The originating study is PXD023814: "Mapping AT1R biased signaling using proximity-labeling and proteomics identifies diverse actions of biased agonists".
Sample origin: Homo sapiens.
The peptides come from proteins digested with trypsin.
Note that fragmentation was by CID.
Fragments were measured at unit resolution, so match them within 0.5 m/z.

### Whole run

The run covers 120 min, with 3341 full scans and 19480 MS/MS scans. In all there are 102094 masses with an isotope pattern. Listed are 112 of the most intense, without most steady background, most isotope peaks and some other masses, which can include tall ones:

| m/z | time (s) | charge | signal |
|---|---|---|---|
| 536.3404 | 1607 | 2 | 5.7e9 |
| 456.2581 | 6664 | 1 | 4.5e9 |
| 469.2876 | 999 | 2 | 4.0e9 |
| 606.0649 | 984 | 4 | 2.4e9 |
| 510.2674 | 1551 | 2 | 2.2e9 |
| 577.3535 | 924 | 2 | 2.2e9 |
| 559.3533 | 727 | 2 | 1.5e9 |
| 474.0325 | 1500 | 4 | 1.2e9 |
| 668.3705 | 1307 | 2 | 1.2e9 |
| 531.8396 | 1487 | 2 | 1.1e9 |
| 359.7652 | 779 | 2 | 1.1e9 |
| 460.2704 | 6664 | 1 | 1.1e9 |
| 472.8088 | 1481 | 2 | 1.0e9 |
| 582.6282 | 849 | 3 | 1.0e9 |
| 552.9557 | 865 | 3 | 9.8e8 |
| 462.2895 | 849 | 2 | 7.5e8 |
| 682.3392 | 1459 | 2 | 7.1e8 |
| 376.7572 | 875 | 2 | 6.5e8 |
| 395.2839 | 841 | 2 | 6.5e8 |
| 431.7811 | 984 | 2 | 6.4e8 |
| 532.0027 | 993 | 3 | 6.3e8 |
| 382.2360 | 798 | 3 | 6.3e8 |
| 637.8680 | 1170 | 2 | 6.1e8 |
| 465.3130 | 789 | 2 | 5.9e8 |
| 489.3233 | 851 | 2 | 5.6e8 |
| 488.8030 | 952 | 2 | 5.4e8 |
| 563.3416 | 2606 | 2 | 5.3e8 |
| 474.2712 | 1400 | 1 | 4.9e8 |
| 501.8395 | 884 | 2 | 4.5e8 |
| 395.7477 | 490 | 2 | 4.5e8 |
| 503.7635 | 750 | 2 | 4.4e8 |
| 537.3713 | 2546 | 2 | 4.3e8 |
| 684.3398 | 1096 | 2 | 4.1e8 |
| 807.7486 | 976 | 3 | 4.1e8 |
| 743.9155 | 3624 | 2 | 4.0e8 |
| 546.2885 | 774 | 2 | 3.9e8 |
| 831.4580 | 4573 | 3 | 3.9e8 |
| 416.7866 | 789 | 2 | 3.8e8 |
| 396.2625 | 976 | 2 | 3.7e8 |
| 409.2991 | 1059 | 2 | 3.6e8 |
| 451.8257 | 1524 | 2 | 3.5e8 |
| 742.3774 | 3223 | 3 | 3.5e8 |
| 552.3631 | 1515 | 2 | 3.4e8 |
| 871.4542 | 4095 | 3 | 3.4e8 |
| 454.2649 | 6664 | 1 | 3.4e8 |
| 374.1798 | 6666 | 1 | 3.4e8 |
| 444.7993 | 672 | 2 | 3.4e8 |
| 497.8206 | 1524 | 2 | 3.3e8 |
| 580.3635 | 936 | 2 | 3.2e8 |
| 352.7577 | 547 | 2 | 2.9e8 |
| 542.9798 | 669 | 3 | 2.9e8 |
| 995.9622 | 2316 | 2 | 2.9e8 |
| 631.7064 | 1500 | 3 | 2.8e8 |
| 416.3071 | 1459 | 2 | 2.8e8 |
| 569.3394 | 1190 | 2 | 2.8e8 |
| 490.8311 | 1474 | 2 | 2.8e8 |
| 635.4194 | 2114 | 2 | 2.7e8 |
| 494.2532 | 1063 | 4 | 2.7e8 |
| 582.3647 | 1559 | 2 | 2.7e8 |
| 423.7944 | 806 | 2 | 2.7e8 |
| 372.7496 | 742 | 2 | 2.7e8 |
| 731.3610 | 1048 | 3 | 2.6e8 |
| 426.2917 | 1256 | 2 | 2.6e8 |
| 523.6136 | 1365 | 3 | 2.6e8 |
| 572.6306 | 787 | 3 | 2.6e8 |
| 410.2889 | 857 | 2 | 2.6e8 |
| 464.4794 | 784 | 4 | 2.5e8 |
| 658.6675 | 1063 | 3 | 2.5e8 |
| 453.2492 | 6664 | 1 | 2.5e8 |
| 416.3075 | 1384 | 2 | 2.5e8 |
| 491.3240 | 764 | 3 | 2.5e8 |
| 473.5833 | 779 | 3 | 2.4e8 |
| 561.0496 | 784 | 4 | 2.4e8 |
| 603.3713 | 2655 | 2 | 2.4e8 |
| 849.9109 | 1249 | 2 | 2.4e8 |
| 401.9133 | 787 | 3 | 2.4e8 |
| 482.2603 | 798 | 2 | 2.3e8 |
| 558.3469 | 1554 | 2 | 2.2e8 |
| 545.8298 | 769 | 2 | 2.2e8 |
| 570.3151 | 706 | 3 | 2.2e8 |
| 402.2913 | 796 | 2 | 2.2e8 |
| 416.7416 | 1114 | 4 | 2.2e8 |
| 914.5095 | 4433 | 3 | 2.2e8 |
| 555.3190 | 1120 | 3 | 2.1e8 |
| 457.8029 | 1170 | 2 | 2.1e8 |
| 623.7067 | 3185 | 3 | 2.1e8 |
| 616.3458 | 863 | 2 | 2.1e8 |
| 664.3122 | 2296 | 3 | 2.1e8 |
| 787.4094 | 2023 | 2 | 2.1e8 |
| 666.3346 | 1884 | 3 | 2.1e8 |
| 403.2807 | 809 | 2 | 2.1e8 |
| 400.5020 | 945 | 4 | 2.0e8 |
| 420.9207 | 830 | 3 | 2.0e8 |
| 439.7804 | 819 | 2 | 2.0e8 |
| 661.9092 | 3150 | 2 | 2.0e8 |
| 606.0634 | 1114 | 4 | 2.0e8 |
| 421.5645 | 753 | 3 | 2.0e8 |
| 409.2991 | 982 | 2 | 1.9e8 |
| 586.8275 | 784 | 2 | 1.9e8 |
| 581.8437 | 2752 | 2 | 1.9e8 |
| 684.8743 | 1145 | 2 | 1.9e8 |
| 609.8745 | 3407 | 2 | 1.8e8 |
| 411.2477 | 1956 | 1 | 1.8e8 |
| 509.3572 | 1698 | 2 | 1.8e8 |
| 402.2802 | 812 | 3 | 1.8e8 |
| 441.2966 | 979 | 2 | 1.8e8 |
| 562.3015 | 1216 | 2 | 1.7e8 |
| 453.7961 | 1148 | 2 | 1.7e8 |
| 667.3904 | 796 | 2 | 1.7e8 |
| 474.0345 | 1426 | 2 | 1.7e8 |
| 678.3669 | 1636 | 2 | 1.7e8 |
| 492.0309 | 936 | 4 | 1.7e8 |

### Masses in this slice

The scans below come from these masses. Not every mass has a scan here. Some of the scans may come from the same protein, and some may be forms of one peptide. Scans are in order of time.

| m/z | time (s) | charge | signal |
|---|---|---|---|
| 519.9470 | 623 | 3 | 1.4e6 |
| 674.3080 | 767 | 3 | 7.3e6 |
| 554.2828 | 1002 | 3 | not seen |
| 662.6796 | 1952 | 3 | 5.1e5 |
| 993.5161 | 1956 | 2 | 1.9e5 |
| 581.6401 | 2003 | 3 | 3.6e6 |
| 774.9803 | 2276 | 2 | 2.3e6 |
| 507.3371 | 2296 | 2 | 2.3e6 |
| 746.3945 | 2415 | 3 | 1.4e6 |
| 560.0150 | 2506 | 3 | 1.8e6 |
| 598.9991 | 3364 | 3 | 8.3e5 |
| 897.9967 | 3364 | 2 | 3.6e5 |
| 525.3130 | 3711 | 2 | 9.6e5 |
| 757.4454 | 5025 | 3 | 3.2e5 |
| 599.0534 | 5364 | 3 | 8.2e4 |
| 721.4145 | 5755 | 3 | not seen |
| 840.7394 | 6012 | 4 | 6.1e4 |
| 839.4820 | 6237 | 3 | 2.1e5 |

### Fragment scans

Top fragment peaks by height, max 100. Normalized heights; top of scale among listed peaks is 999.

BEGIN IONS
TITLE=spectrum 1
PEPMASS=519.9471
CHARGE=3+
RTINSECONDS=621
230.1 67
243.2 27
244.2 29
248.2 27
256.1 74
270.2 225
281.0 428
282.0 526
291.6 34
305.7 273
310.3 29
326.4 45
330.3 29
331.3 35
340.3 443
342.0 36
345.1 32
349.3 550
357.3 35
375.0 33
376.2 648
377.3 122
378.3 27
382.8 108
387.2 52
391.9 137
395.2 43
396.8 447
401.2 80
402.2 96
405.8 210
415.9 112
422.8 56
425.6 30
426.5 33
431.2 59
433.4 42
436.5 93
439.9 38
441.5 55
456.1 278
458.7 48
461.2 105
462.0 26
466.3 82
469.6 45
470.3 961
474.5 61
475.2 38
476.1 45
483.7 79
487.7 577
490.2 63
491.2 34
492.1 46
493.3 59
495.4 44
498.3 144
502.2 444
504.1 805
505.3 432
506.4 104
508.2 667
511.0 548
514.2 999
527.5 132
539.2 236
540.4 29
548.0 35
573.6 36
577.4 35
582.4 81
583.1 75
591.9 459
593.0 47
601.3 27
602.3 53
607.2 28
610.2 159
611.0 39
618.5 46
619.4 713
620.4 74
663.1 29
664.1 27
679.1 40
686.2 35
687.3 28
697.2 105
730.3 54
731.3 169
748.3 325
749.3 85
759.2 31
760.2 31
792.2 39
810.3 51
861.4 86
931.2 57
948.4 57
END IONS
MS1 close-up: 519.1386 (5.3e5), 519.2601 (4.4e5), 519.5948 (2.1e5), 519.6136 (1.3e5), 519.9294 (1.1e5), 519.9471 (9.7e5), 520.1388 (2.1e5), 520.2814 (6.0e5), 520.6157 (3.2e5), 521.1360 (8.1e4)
Interpretation: [+229.1629]-GDHASLENEK[+229.1629]
How sure: very high, 99%
Source protein: Raftlin (RFTN1, Q14699)
Matched peaks: 514.2 p-H2O+++, 470.3 b7++, 619.4 y3, 376.2 y1, 349.3 b5++, 591.9 b9++, 396.8 b6-H2O++, 340.3 b5-H2O++, 505.3 y2, 748.3 y4, 305.7 b4++, 539.2 b3, 270.2 b3++, 405.8 b6++, 731.3 y4-NH3, 610.2 b4, 527.5 b8++, 377.3 y1 isotope, 461.2 b7-H2O++, 697.2 b5, 506.4 y2 isotope, 402.2 b2, 861.4 y5, 749.3 y4 isotope, 620.4 y3 isotope, 431.2 y5++, 948.4 y6, 602.3 y3-NH3, 810.3 b6, 611.0 b4 isotope, 540.4 b3 isotope, 601.3 y3-H2O

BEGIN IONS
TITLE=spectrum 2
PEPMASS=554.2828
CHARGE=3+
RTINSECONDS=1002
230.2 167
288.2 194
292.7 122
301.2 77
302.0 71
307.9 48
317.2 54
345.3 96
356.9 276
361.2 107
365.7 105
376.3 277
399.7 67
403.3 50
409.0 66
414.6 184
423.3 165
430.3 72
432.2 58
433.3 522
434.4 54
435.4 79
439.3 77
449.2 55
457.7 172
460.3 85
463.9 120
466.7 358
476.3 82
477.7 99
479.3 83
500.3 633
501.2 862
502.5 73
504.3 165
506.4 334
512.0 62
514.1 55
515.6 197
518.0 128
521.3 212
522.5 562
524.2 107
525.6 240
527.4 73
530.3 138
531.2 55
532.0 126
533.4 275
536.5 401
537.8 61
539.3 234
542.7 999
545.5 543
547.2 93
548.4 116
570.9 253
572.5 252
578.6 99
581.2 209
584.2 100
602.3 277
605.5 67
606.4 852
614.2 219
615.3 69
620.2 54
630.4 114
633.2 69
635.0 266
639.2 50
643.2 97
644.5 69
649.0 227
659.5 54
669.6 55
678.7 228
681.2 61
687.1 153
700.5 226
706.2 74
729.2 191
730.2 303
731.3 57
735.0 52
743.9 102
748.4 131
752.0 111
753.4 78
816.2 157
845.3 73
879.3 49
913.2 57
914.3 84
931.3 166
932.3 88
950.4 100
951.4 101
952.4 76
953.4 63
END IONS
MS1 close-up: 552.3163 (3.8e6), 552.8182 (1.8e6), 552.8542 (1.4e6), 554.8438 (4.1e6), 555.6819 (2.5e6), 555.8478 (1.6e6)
Interpretation: [+229.1629]-SLATQDSDNPDLR
How sure: very high, 99%
Source protein: AP-2 complex subunit beta (AP2B1, P63010) (or a close relative)
Matched peaks: 501.2 b3, 500.3 y4, 466.7 b7++ or y8++, 730.2 b5, 602.3 b4, 614.2 y5, 581.2 b9++ or y10++, 288.2 y2, 729.2 y6, 931.3 y8, 423.3 b6++, 816.2 y7, 530.3 y9++, 548.4 p-H2O+++, 524.2 b8++, 365.7 y6++ or b5++, 743.9 b12++, 845.3 b6, 430.3 b2, 615.3 y5 isotope, 731.3 b5 isotope, 317.2 b1, 403.3 y3

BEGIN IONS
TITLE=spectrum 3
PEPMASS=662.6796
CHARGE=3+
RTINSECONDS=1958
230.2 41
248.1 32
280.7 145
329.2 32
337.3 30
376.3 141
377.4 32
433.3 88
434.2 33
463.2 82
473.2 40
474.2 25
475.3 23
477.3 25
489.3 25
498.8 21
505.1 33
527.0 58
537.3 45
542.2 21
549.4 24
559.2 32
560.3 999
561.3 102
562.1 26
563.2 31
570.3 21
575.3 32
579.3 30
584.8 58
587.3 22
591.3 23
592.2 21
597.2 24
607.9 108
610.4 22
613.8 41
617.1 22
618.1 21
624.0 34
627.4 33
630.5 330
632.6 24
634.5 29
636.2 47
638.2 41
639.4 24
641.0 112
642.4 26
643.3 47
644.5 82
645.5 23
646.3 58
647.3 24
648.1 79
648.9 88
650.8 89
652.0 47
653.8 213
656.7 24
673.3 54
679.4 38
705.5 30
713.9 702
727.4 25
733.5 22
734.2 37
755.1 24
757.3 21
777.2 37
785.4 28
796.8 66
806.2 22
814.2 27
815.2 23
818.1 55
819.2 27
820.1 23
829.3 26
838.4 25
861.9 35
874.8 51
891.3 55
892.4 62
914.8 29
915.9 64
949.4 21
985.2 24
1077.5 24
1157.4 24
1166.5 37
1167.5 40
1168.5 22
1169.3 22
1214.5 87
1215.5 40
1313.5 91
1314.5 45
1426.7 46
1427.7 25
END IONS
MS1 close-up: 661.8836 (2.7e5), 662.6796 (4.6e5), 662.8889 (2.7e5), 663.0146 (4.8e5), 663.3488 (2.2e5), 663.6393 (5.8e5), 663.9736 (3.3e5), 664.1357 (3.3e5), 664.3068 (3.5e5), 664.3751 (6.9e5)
Interpretation: QVTPDGESDEVGVIPSK[+229.1629]
How sure: very high, 99%
Source protein: Disks large homolog 1 (DLG1, Q12959)
Matched peaks: 560.3 y3, 713.9 b14++, 630.5 y10++, 280.7 y3++, 376.3 y1, 607.9 b12++, 561.3 y3 isotope, 1313.5 b13, 1214.5 b12, 463.2 y2, 673.3 y4, 1426.7 b14, 1314.5 b13 isotope, 1215.5 b12 isotope, 329.2 b3, 377.4 y1 isotope, 727.4 b7, 1157.4 b11

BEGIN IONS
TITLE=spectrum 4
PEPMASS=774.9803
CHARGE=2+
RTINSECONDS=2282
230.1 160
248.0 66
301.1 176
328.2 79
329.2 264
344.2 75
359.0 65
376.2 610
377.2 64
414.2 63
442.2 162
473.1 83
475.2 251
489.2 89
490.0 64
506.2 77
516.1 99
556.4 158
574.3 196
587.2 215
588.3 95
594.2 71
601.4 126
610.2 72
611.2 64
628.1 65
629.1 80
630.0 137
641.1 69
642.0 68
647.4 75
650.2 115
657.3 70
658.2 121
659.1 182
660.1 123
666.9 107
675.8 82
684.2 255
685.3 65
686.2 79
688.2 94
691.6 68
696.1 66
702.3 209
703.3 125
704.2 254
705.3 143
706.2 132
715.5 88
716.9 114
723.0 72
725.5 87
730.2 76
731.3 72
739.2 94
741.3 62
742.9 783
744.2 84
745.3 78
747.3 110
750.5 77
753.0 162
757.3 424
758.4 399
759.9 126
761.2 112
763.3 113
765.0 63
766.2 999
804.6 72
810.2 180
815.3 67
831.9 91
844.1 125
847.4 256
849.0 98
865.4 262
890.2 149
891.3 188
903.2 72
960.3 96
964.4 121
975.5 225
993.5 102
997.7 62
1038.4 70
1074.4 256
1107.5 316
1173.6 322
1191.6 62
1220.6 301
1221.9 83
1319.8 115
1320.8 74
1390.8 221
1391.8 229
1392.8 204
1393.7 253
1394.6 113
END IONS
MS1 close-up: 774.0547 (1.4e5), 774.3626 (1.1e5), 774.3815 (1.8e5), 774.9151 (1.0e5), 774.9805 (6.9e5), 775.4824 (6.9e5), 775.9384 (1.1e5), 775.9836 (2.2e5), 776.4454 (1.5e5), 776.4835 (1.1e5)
Interpretation: [+229.1629]-VINQYQVVK[+229.1629]
How sure: very high, 99%
Source protein: Ubiquitin carboxyl-terminal hydrolase 10 (USP10, Q14694)
Matched peaks: 766.2 p-H2O++, 376.2 y1, 1173.6 b8, 1107.5 y7, 1220.6 y8, 329.2 b1, 865.4 y5, 847.4 b5, 1074.4 b7, 684.2 b4, 475.2 y2, 975.5 b6, 702.3 y4, 574.3 y3, 301.1 a1, 442.2 b2, 556.4 b3 or y3-H2O, 703.3 y4 isotope, 993.5 y6, 377.2 y1 isotope, 414.2 a2

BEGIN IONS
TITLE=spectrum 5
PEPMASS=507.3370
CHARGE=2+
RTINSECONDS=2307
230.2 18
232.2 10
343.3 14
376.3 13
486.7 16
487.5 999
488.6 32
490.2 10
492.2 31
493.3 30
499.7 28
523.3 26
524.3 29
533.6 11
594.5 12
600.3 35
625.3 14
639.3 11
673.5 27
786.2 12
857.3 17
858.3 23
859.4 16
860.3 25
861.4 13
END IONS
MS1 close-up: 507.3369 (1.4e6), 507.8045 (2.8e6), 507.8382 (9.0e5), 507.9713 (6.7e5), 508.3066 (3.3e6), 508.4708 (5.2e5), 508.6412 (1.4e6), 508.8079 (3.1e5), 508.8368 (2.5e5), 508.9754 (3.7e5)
Interpretation: no confident match

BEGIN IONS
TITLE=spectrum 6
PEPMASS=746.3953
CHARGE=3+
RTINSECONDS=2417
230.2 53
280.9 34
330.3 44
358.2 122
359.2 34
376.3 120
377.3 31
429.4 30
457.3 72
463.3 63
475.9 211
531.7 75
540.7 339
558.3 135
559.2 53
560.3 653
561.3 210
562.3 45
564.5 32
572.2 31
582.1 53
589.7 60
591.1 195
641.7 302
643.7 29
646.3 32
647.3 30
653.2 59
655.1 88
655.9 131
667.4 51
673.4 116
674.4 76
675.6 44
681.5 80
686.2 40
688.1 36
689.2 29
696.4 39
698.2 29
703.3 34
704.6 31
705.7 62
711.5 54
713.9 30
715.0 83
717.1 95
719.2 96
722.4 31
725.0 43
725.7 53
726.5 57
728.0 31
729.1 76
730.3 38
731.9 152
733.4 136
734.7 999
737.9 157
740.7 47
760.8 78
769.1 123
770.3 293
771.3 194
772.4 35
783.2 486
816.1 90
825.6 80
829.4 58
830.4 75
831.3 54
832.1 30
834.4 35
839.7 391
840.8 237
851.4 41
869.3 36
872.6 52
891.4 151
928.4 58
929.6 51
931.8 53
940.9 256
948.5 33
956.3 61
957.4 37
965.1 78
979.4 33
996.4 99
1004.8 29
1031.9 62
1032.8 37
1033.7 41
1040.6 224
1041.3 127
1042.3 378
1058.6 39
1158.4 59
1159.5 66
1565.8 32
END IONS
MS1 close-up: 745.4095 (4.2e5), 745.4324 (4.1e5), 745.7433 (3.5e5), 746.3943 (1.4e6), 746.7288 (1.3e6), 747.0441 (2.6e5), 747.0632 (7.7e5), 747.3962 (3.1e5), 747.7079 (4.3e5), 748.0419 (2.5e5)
Compared with scan 3, the neutral mass is about 251.15 Da heavier. The peaks in common include that scan's y1, y2, y3 and y4. Shifted by that mass, divided by the ion's charge: that scan's b12++ to 733.4, b14++ to 839.7.
Interpretation: [+229.1629]-QVTPDGESDEVGVIPSK[+229.1629], carrying a sodium ion in place of a proton (+21.982 Da) at an undetermined site
How sure: high, 90%
Source protein: Disks large homolog 1 (DLG1, Q12959)
Matched peaks: 734.7 y12++, 560.3 y3, 783.2 b13++, 839.7 b14++, 540.7 y8++, 641.7 y10++, 770.3 b5, 940.9 y16++, 561.3 y3 isotope, 891.4 y15++, 733.4 b12++, 558.3 b3, 358.2 b1, 376.3 y1, 673.4 y4, 655.1 b10++, 457.3 b2, 463.3 y2, 559.2 b3 isotope, 377.3 y1 isotope

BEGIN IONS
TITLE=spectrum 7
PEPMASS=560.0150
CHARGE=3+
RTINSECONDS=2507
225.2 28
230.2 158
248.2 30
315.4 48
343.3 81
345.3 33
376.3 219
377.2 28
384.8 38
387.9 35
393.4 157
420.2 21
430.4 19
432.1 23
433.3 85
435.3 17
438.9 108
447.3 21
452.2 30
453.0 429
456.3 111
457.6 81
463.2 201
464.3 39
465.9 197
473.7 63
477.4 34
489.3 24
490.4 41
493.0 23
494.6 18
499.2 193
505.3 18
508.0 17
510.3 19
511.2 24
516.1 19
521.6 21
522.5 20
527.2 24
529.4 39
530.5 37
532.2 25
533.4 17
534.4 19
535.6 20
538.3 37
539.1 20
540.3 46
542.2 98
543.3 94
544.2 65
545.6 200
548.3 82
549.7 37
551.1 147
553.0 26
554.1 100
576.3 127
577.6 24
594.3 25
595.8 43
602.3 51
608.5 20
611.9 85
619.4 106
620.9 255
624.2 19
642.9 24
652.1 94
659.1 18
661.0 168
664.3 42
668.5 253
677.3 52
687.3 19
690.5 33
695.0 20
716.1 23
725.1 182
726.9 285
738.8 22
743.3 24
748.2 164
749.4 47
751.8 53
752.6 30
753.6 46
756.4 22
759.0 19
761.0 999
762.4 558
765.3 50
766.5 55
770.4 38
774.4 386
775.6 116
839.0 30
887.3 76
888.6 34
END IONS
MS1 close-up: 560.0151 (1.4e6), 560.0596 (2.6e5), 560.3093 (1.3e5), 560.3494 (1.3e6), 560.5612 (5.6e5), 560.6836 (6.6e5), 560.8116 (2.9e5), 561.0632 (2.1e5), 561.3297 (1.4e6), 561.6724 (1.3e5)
Interpretation: [+229.1629]-LLYERPTLSK[+229.1629]
How sure: very high, 99%
Source protein: Biotinidase (BTD, P43251)
Matched peaks: 453.0 b5++, 774.4 y5, 668.5 y9++, 376.3 y1, 463.2 y2, 465.9 y6++, 748.2 b4, 576.3 y3, 456.3 b2, 619.4 b3, 554.1 p-H2O+++, 652.1 b9++, 611.9 y8++, 343.3 b1, 677.3 y4, 749.4 b4 isotope, 464.3 y2 isotope, 377.2 y1 isotope

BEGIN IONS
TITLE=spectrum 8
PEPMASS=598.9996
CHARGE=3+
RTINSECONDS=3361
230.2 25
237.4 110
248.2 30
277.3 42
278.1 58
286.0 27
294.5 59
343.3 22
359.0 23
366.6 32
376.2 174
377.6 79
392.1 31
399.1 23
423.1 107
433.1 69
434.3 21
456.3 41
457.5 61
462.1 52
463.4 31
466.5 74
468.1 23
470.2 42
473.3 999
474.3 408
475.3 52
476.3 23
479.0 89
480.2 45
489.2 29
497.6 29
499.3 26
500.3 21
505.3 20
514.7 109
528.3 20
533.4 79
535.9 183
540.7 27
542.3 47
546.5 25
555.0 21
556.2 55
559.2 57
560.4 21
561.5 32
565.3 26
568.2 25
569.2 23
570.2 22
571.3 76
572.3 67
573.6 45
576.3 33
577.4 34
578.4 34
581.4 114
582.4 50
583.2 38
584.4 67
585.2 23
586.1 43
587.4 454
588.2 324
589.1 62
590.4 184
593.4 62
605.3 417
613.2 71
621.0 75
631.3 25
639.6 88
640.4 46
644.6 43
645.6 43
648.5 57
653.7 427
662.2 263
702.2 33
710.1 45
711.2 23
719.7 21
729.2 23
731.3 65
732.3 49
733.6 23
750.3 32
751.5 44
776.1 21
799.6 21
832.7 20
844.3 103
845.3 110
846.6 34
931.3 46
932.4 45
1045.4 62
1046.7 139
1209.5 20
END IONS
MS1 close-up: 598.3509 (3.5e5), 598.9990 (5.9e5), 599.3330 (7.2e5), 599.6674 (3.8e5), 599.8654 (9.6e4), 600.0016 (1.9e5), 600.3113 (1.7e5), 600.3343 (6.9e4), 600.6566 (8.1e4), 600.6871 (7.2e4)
Interpretation: [+229.1629]-ILDC[+57.0215]LSNYNPK[+229.1629]
How sure: very high, 99%
Source protein: AP-2 complex subunit beta (AP2B1, P63010)
Matched peaks: 473.3 y2, 587.4 y3, 605.3 b8++, 474.3 y2 isotope, 662.2 b9++, 376.2 y1, 237.4 y2++, 514.7 b7-H2O++ or b7-NH3++, 423.1 b5++, 571.3 b3, 1045.4 b7, 343.3 b1

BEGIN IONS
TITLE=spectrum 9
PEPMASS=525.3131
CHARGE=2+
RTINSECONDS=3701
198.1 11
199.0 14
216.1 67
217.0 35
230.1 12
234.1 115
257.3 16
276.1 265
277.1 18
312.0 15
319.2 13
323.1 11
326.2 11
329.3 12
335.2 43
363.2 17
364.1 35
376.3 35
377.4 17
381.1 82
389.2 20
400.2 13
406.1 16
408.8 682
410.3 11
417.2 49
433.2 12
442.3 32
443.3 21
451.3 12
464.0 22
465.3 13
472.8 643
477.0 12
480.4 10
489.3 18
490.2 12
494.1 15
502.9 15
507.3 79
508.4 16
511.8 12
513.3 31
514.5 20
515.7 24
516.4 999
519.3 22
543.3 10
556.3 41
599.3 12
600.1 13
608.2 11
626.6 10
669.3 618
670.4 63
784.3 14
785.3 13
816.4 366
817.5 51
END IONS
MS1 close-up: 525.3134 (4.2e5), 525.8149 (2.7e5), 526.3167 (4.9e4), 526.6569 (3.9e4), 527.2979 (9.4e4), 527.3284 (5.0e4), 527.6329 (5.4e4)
Interpretation: [+229.1629]-VINIFQS
How sure: very high, 98%
Source protein: Disks large homolog 1 (DLG1, Q12959) (or a close relative)
Matched peaks: 516.4 p-H2O++, 669.3 b4, 816.4 b5, 234.1 y2, 381.1 y3, 216.1 y2-H2O, 670.4 b4 isotope, 817.5 b5 isotope, 556.3 b3, 364.1 y3-NH3, 442.3 b2

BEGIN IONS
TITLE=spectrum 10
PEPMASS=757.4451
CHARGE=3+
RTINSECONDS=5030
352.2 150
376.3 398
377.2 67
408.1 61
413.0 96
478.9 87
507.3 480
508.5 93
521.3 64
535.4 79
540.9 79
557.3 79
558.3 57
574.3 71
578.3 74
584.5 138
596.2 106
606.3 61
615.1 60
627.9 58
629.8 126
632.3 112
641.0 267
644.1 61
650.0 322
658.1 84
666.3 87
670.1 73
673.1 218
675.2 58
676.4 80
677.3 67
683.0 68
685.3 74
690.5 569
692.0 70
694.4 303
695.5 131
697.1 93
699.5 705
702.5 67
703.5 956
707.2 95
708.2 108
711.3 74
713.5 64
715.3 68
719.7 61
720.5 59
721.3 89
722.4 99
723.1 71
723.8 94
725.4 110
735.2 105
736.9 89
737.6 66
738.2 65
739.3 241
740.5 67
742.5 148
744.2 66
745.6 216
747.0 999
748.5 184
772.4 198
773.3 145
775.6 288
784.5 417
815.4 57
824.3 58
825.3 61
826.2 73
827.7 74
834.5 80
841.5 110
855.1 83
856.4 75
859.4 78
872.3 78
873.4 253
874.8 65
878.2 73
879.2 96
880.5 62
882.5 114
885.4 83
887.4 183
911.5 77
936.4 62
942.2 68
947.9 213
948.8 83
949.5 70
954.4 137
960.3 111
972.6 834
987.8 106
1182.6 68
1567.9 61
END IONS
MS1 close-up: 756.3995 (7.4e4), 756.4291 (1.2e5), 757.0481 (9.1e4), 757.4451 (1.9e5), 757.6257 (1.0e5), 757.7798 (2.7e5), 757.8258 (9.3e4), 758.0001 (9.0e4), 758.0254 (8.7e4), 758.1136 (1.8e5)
Interpretation: [+229.1629]-QSIDVSLPLNTLGPVMK[+229.1629]
How sure: very high, 99%
Source protein: AP-2 complex subunit beta (AP2B1, P63010)
Matched peaks: 747.0 b12-H2O++, 703.5 y4, 972.6 b7, 699.5 b11++, 690.5 b11-H2O++, 507.3 y2, 784.5 b13++, 376.3 y1, 650.0 y10++, 775.6 b13-H2O++, 873.4 y6, 947.9 b16++ or y16-H2O++, 772.4 b5, 352.2 y4++, 742.5 y5-H2O, 954.4 b7-H2O, 882.5 b15++, 841.5 b6-H2O, 535.4 b8++, 859.4 b6, 1182.6 b9, 377.2 y1 isotope, 1567.9 b13, 606.3 y3

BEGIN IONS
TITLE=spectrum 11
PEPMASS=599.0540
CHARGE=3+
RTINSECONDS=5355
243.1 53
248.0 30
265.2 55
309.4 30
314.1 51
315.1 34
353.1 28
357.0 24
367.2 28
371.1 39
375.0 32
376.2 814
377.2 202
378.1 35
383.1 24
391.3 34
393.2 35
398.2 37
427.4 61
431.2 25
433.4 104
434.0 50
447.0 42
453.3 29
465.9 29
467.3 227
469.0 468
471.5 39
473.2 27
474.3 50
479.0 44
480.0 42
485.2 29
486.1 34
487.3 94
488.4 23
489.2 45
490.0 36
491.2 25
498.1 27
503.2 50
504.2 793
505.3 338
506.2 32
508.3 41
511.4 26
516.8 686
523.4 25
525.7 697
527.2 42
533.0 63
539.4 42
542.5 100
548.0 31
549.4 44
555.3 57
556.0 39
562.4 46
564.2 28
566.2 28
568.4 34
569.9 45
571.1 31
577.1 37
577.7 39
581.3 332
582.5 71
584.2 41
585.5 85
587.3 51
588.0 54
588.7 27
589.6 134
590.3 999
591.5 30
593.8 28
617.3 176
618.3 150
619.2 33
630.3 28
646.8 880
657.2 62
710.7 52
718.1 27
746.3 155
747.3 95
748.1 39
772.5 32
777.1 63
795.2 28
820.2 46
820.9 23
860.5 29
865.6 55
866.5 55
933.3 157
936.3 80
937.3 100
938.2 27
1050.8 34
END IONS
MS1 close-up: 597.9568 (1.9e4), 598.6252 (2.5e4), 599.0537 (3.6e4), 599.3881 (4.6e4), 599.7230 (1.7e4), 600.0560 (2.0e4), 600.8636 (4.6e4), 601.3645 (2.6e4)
Interpretation: [+229.1629]-QLPLLAAIEIQK[+229.1629]
How sure: very high, 99%
Source protein: Biotinidase (BTD, P43251)
Matched peaks: 590.3 b9++, 646.8 b10++, 376.2 y1, 504.2 y2, 525.7 b8++, 469.0 b7++, 505.3 y2 isotope, 377.2 y1 isotope, 617.3 y3, 746.3 y4, 433.4 b6++, 747.3 y4 isotope, 487.3 y2-NH3, 865.6 b6, 568.4 b3, 488.4 y2-NH3 isotope

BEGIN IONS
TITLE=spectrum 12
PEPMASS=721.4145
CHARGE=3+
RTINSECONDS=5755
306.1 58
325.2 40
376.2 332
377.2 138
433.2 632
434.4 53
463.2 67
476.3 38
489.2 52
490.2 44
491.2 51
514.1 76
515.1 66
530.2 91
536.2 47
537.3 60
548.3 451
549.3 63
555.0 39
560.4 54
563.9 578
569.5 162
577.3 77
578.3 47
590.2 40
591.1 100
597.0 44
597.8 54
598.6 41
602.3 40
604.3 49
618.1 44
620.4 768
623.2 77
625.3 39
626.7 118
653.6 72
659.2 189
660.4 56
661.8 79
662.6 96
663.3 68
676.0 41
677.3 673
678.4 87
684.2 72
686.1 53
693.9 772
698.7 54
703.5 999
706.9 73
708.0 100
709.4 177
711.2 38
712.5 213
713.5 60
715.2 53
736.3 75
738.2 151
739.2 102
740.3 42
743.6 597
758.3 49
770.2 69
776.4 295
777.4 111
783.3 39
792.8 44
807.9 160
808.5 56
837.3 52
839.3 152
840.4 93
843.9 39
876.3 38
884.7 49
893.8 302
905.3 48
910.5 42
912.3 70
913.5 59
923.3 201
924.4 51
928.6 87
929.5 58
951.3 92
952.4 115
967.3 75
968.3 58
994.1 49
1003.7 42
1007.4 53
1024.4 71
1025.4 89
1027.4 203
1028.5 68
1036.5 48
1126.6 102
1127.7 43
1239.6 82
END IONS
Interpretation: [+229.1629]-SC[+57.0215]LIPLNVLFVEDGK[+229.1629]
How sure: very high, 99%
Source protein: AP-2 complex subunit beta (AP2B1, P63010)
Matched peaks: 703.5 b4, 693.9 b10++, 620.4 b9++, 677.3 y4, 433.2 y2, 743.6 b11++, 563.9 b8++, 548.3 y3, 376.2 y1, 893.8 b14++, 776.4 y5, 1027.4 b7, 923.3 y6 or y14++, 659.2 y4-H2O, 807.9 b12++, 777.4 y5 isotope, 1126.6 b8, 530.2 y3-H2O, 678.4 y4 isotope, 1239.6 b9, 1028.5 b7 isotope, 549.3 y3 isotope, 434.4 y2 isotope, 1036.5 y7, 1127.7 b8 isotope, 590.2 b3, 625.3 y9++

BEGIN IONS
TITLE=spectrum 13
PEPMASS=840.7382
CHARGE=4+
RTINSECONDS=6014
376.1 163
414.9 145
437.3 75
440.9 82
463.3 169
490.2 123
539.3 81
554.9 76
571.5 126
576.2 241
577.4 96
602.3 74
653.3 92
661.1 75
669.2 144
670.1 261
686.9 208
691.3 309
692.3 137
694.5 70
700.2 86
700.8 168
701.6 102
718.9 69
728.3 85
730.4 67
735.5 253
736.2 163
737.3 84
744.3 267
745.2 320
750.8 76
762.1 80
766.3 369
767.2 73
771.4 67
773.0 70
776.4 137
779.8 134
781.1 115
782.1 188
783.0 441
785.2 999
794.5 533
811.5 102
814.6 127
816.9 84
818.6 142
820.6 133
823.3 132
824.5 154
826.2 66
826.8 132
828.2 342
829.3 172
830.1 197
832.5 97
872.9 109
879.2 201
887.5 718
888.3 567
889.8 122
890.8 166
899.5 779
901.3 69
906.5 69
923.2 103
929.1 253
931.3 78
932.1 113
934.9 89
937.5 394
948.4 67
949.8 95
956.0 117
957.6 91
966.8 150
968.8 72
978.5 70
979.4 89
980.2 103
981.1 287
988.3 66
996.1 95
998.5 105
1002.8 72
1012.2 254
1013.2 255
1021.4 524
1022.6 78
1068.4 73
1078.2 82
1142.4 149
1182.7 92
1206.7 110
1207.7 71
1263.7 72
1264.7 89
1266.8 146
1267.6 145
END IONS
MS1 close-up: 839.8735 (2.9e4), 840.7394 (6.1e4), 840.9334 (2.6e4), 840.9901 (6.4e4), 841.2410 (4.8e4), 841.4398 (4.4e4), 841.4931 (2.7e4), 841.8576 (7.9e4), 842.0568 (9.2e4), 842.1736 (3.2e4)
Interpretation: [+229.1629]-APVVGILVLDGHSVPLPEPLEVAHDLSK[+229.1629]
How sure: very high, 99%
Source protein: LLGL scribble cell polarity complex component 2 (LLGL2, Q6P1M3)
Matched peaks: 899.5 y6 or b16++, 887.5 y14++, 937.5 y15++, 766.3 b6, 828.2 y5, 691.3 y4, 744.3 b13++, 1012.2 b18++, 576.2 y3, 829.3 y5 isotope, 463.3 y2, 700.8 b12++, 376.1 y1, 1266.8 b23++, 692.3 y4 isotope, 1206.7 b10, 998.5 y7, 577.4 y3 isotope, 653.3 b5, 767.2 b6 isotope, 1068.4 y18-H2O++, 1263.7 b11, 1207.7 b10 isotope, 978.5 b8, 988.3 y26+++

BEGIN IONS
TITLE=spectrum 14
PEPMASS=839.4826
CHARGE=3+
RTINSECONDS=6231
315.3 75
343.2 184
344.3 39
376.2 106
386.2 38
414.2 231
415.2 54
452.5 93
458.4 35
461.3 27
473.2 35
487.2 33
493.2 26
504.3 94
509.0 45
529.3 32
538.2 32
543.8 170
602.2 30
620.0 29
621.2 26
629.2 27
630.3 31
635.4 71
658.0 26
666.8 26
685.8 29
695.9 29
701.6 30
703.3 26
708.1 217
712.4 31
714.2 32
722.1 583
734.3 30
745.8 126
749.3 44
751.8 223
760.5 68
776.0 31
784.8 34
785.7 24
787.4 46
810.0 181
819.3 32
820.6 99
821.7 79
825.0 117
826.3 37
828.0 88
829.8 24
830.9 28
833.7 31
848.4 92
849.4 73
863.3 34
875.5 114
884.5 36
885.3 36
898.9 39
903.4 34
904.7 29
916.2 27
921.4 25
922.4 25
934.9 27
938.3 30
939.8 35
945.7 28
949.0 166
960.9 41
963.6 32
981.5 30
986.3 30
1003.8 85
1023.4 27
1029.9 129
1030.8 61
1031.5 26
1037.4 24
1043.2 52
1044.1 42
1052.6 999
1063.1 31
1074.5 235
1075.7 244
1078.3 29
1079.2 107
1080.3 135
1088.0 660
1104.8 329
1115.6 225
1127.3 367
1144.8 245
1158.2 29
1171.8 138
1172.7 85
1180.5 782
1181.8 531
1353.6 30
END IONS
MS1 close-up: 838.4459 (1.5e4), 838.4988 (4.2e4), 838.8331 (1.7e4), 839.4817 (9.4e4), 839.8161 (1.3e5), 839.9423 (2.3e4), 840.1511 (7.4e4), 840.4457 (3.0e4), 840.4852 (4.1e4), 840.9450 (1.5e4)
Interpretation: [+229.1629]-LAPPLVTLLSGEPEVQYVALR with a sodium ion in place of a proton (+21.982 Da); the site is not settled
How sure: high, 90%
Source protein: AP-2 complex subunit beta (AP2B1, P63010)
Matched peaks: 1088.0 y20++, 722.1 b12++, 1074.5 y9, 414.2 b2, 343.2 b1, 949.0 b16++, 1171.8 b20++, 1029.9 b17++, 875.5 b15-H2O++, 820.6 b6, 848.4 y7, 1003.8 y18++, 315.3 a1, 415.2 b2 isotope, 749.3 y6, 386.2 a2, 458.4 y4, 921.4 b7

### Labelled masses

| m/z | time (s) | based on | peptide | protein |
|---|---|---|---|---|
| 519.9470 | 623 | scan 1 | [+229.1629]-GDHASLENEK[+229.1629] | RFTN1 |
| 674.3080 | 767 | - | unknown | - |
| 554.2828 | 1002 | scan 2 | [+229.1629]-SLATQDSDNPDLR | AP2B1 (or a close relative) |
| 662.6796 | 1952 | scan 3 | QVTPDGESDEVGVIPSK[+229.1629] | DLG1 |
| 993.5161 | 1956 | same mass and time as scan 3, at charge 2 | QVTPDGESDEVGVIPSK[+229.1629] | DLG1 |
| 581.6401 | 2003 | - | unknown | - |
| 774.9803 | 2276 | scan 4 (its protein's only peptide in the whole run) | [+229.1629]-VINQYQVVK[+229.1629] | USP10 (rests on one peptide) |
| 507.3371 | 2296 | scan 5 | unknown | - |
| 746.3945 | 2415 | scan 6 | [+229.1629]-QVTPDGESDEVGVIPSK[+229.1629], carrying a sodium ion in place of a proton (+21.982 Da) at an undetermined site | DLG1 |
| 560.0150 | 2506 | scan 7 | [+229.1629]-LLYERPTLSK[+229.1629] | BTD |
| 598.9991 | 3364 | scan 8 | [+229.1629]-ILDC[+57.0215]LSNYNPK[+229.1629] | AP2B1 |
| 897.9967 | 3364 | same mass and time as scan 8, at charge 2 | [+229.1629]-ILDC[+57.0215]LSNYNPK[+229.1629] | AP2B1 |
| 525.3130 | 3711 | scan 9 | [+229.1629]-VINIFQS | DLG1 (or a close relative) |
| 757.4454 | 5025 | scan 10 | [+229.1629]-QSIDVSLPLNTLGPVMK[+229.1629] | AP2B1 |
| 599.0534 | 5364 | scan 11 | [+229.1629]-QLPLLAAIEIQK[+229.1629] | BTD |
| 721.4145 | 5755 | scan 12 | [+229.1629]-SC[+57.0215]LIPLNVLFVEDGK[+229.1629] | AP2B1 |
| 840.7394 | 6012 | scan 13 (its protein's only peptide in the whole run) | [+229.1629]-APVVGILVLDGHSVPLPEPLEVAHDLSK[+229.1629] | LLGL2 (rests on one peptide) |
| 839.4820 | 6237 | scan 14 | [+229.1629]-LAPPLVTLLSGEPEVQYVALR and a sodium ion in place of a proton (+21.982 Da), position not fixed by the fragments | AP2B1 |

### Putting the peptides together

- Scans 2, 8, 10, 12 and 14: 5 peptides of AP-2 complex subunit beta (AP2B1, P63010). These scans cover residues 222-232, 284-304, 508-520, 780-796 and 817-831 of its 937 residues. 1 of the peptides could also come from a close relative.
- Scans 3, 6 and 9: 2 peptides of Disks large homolog 1 (DLG1, Q12959). These scans cover residues 37-43 and 628-644 of its 904 residues. 1 of the peptides could also come from a close relative.
- Scans 7 and 11: 2 peptides of Biotinidase (BTD, P43251). These scans cover residues 275-286 and 426-435 of its 543 residues.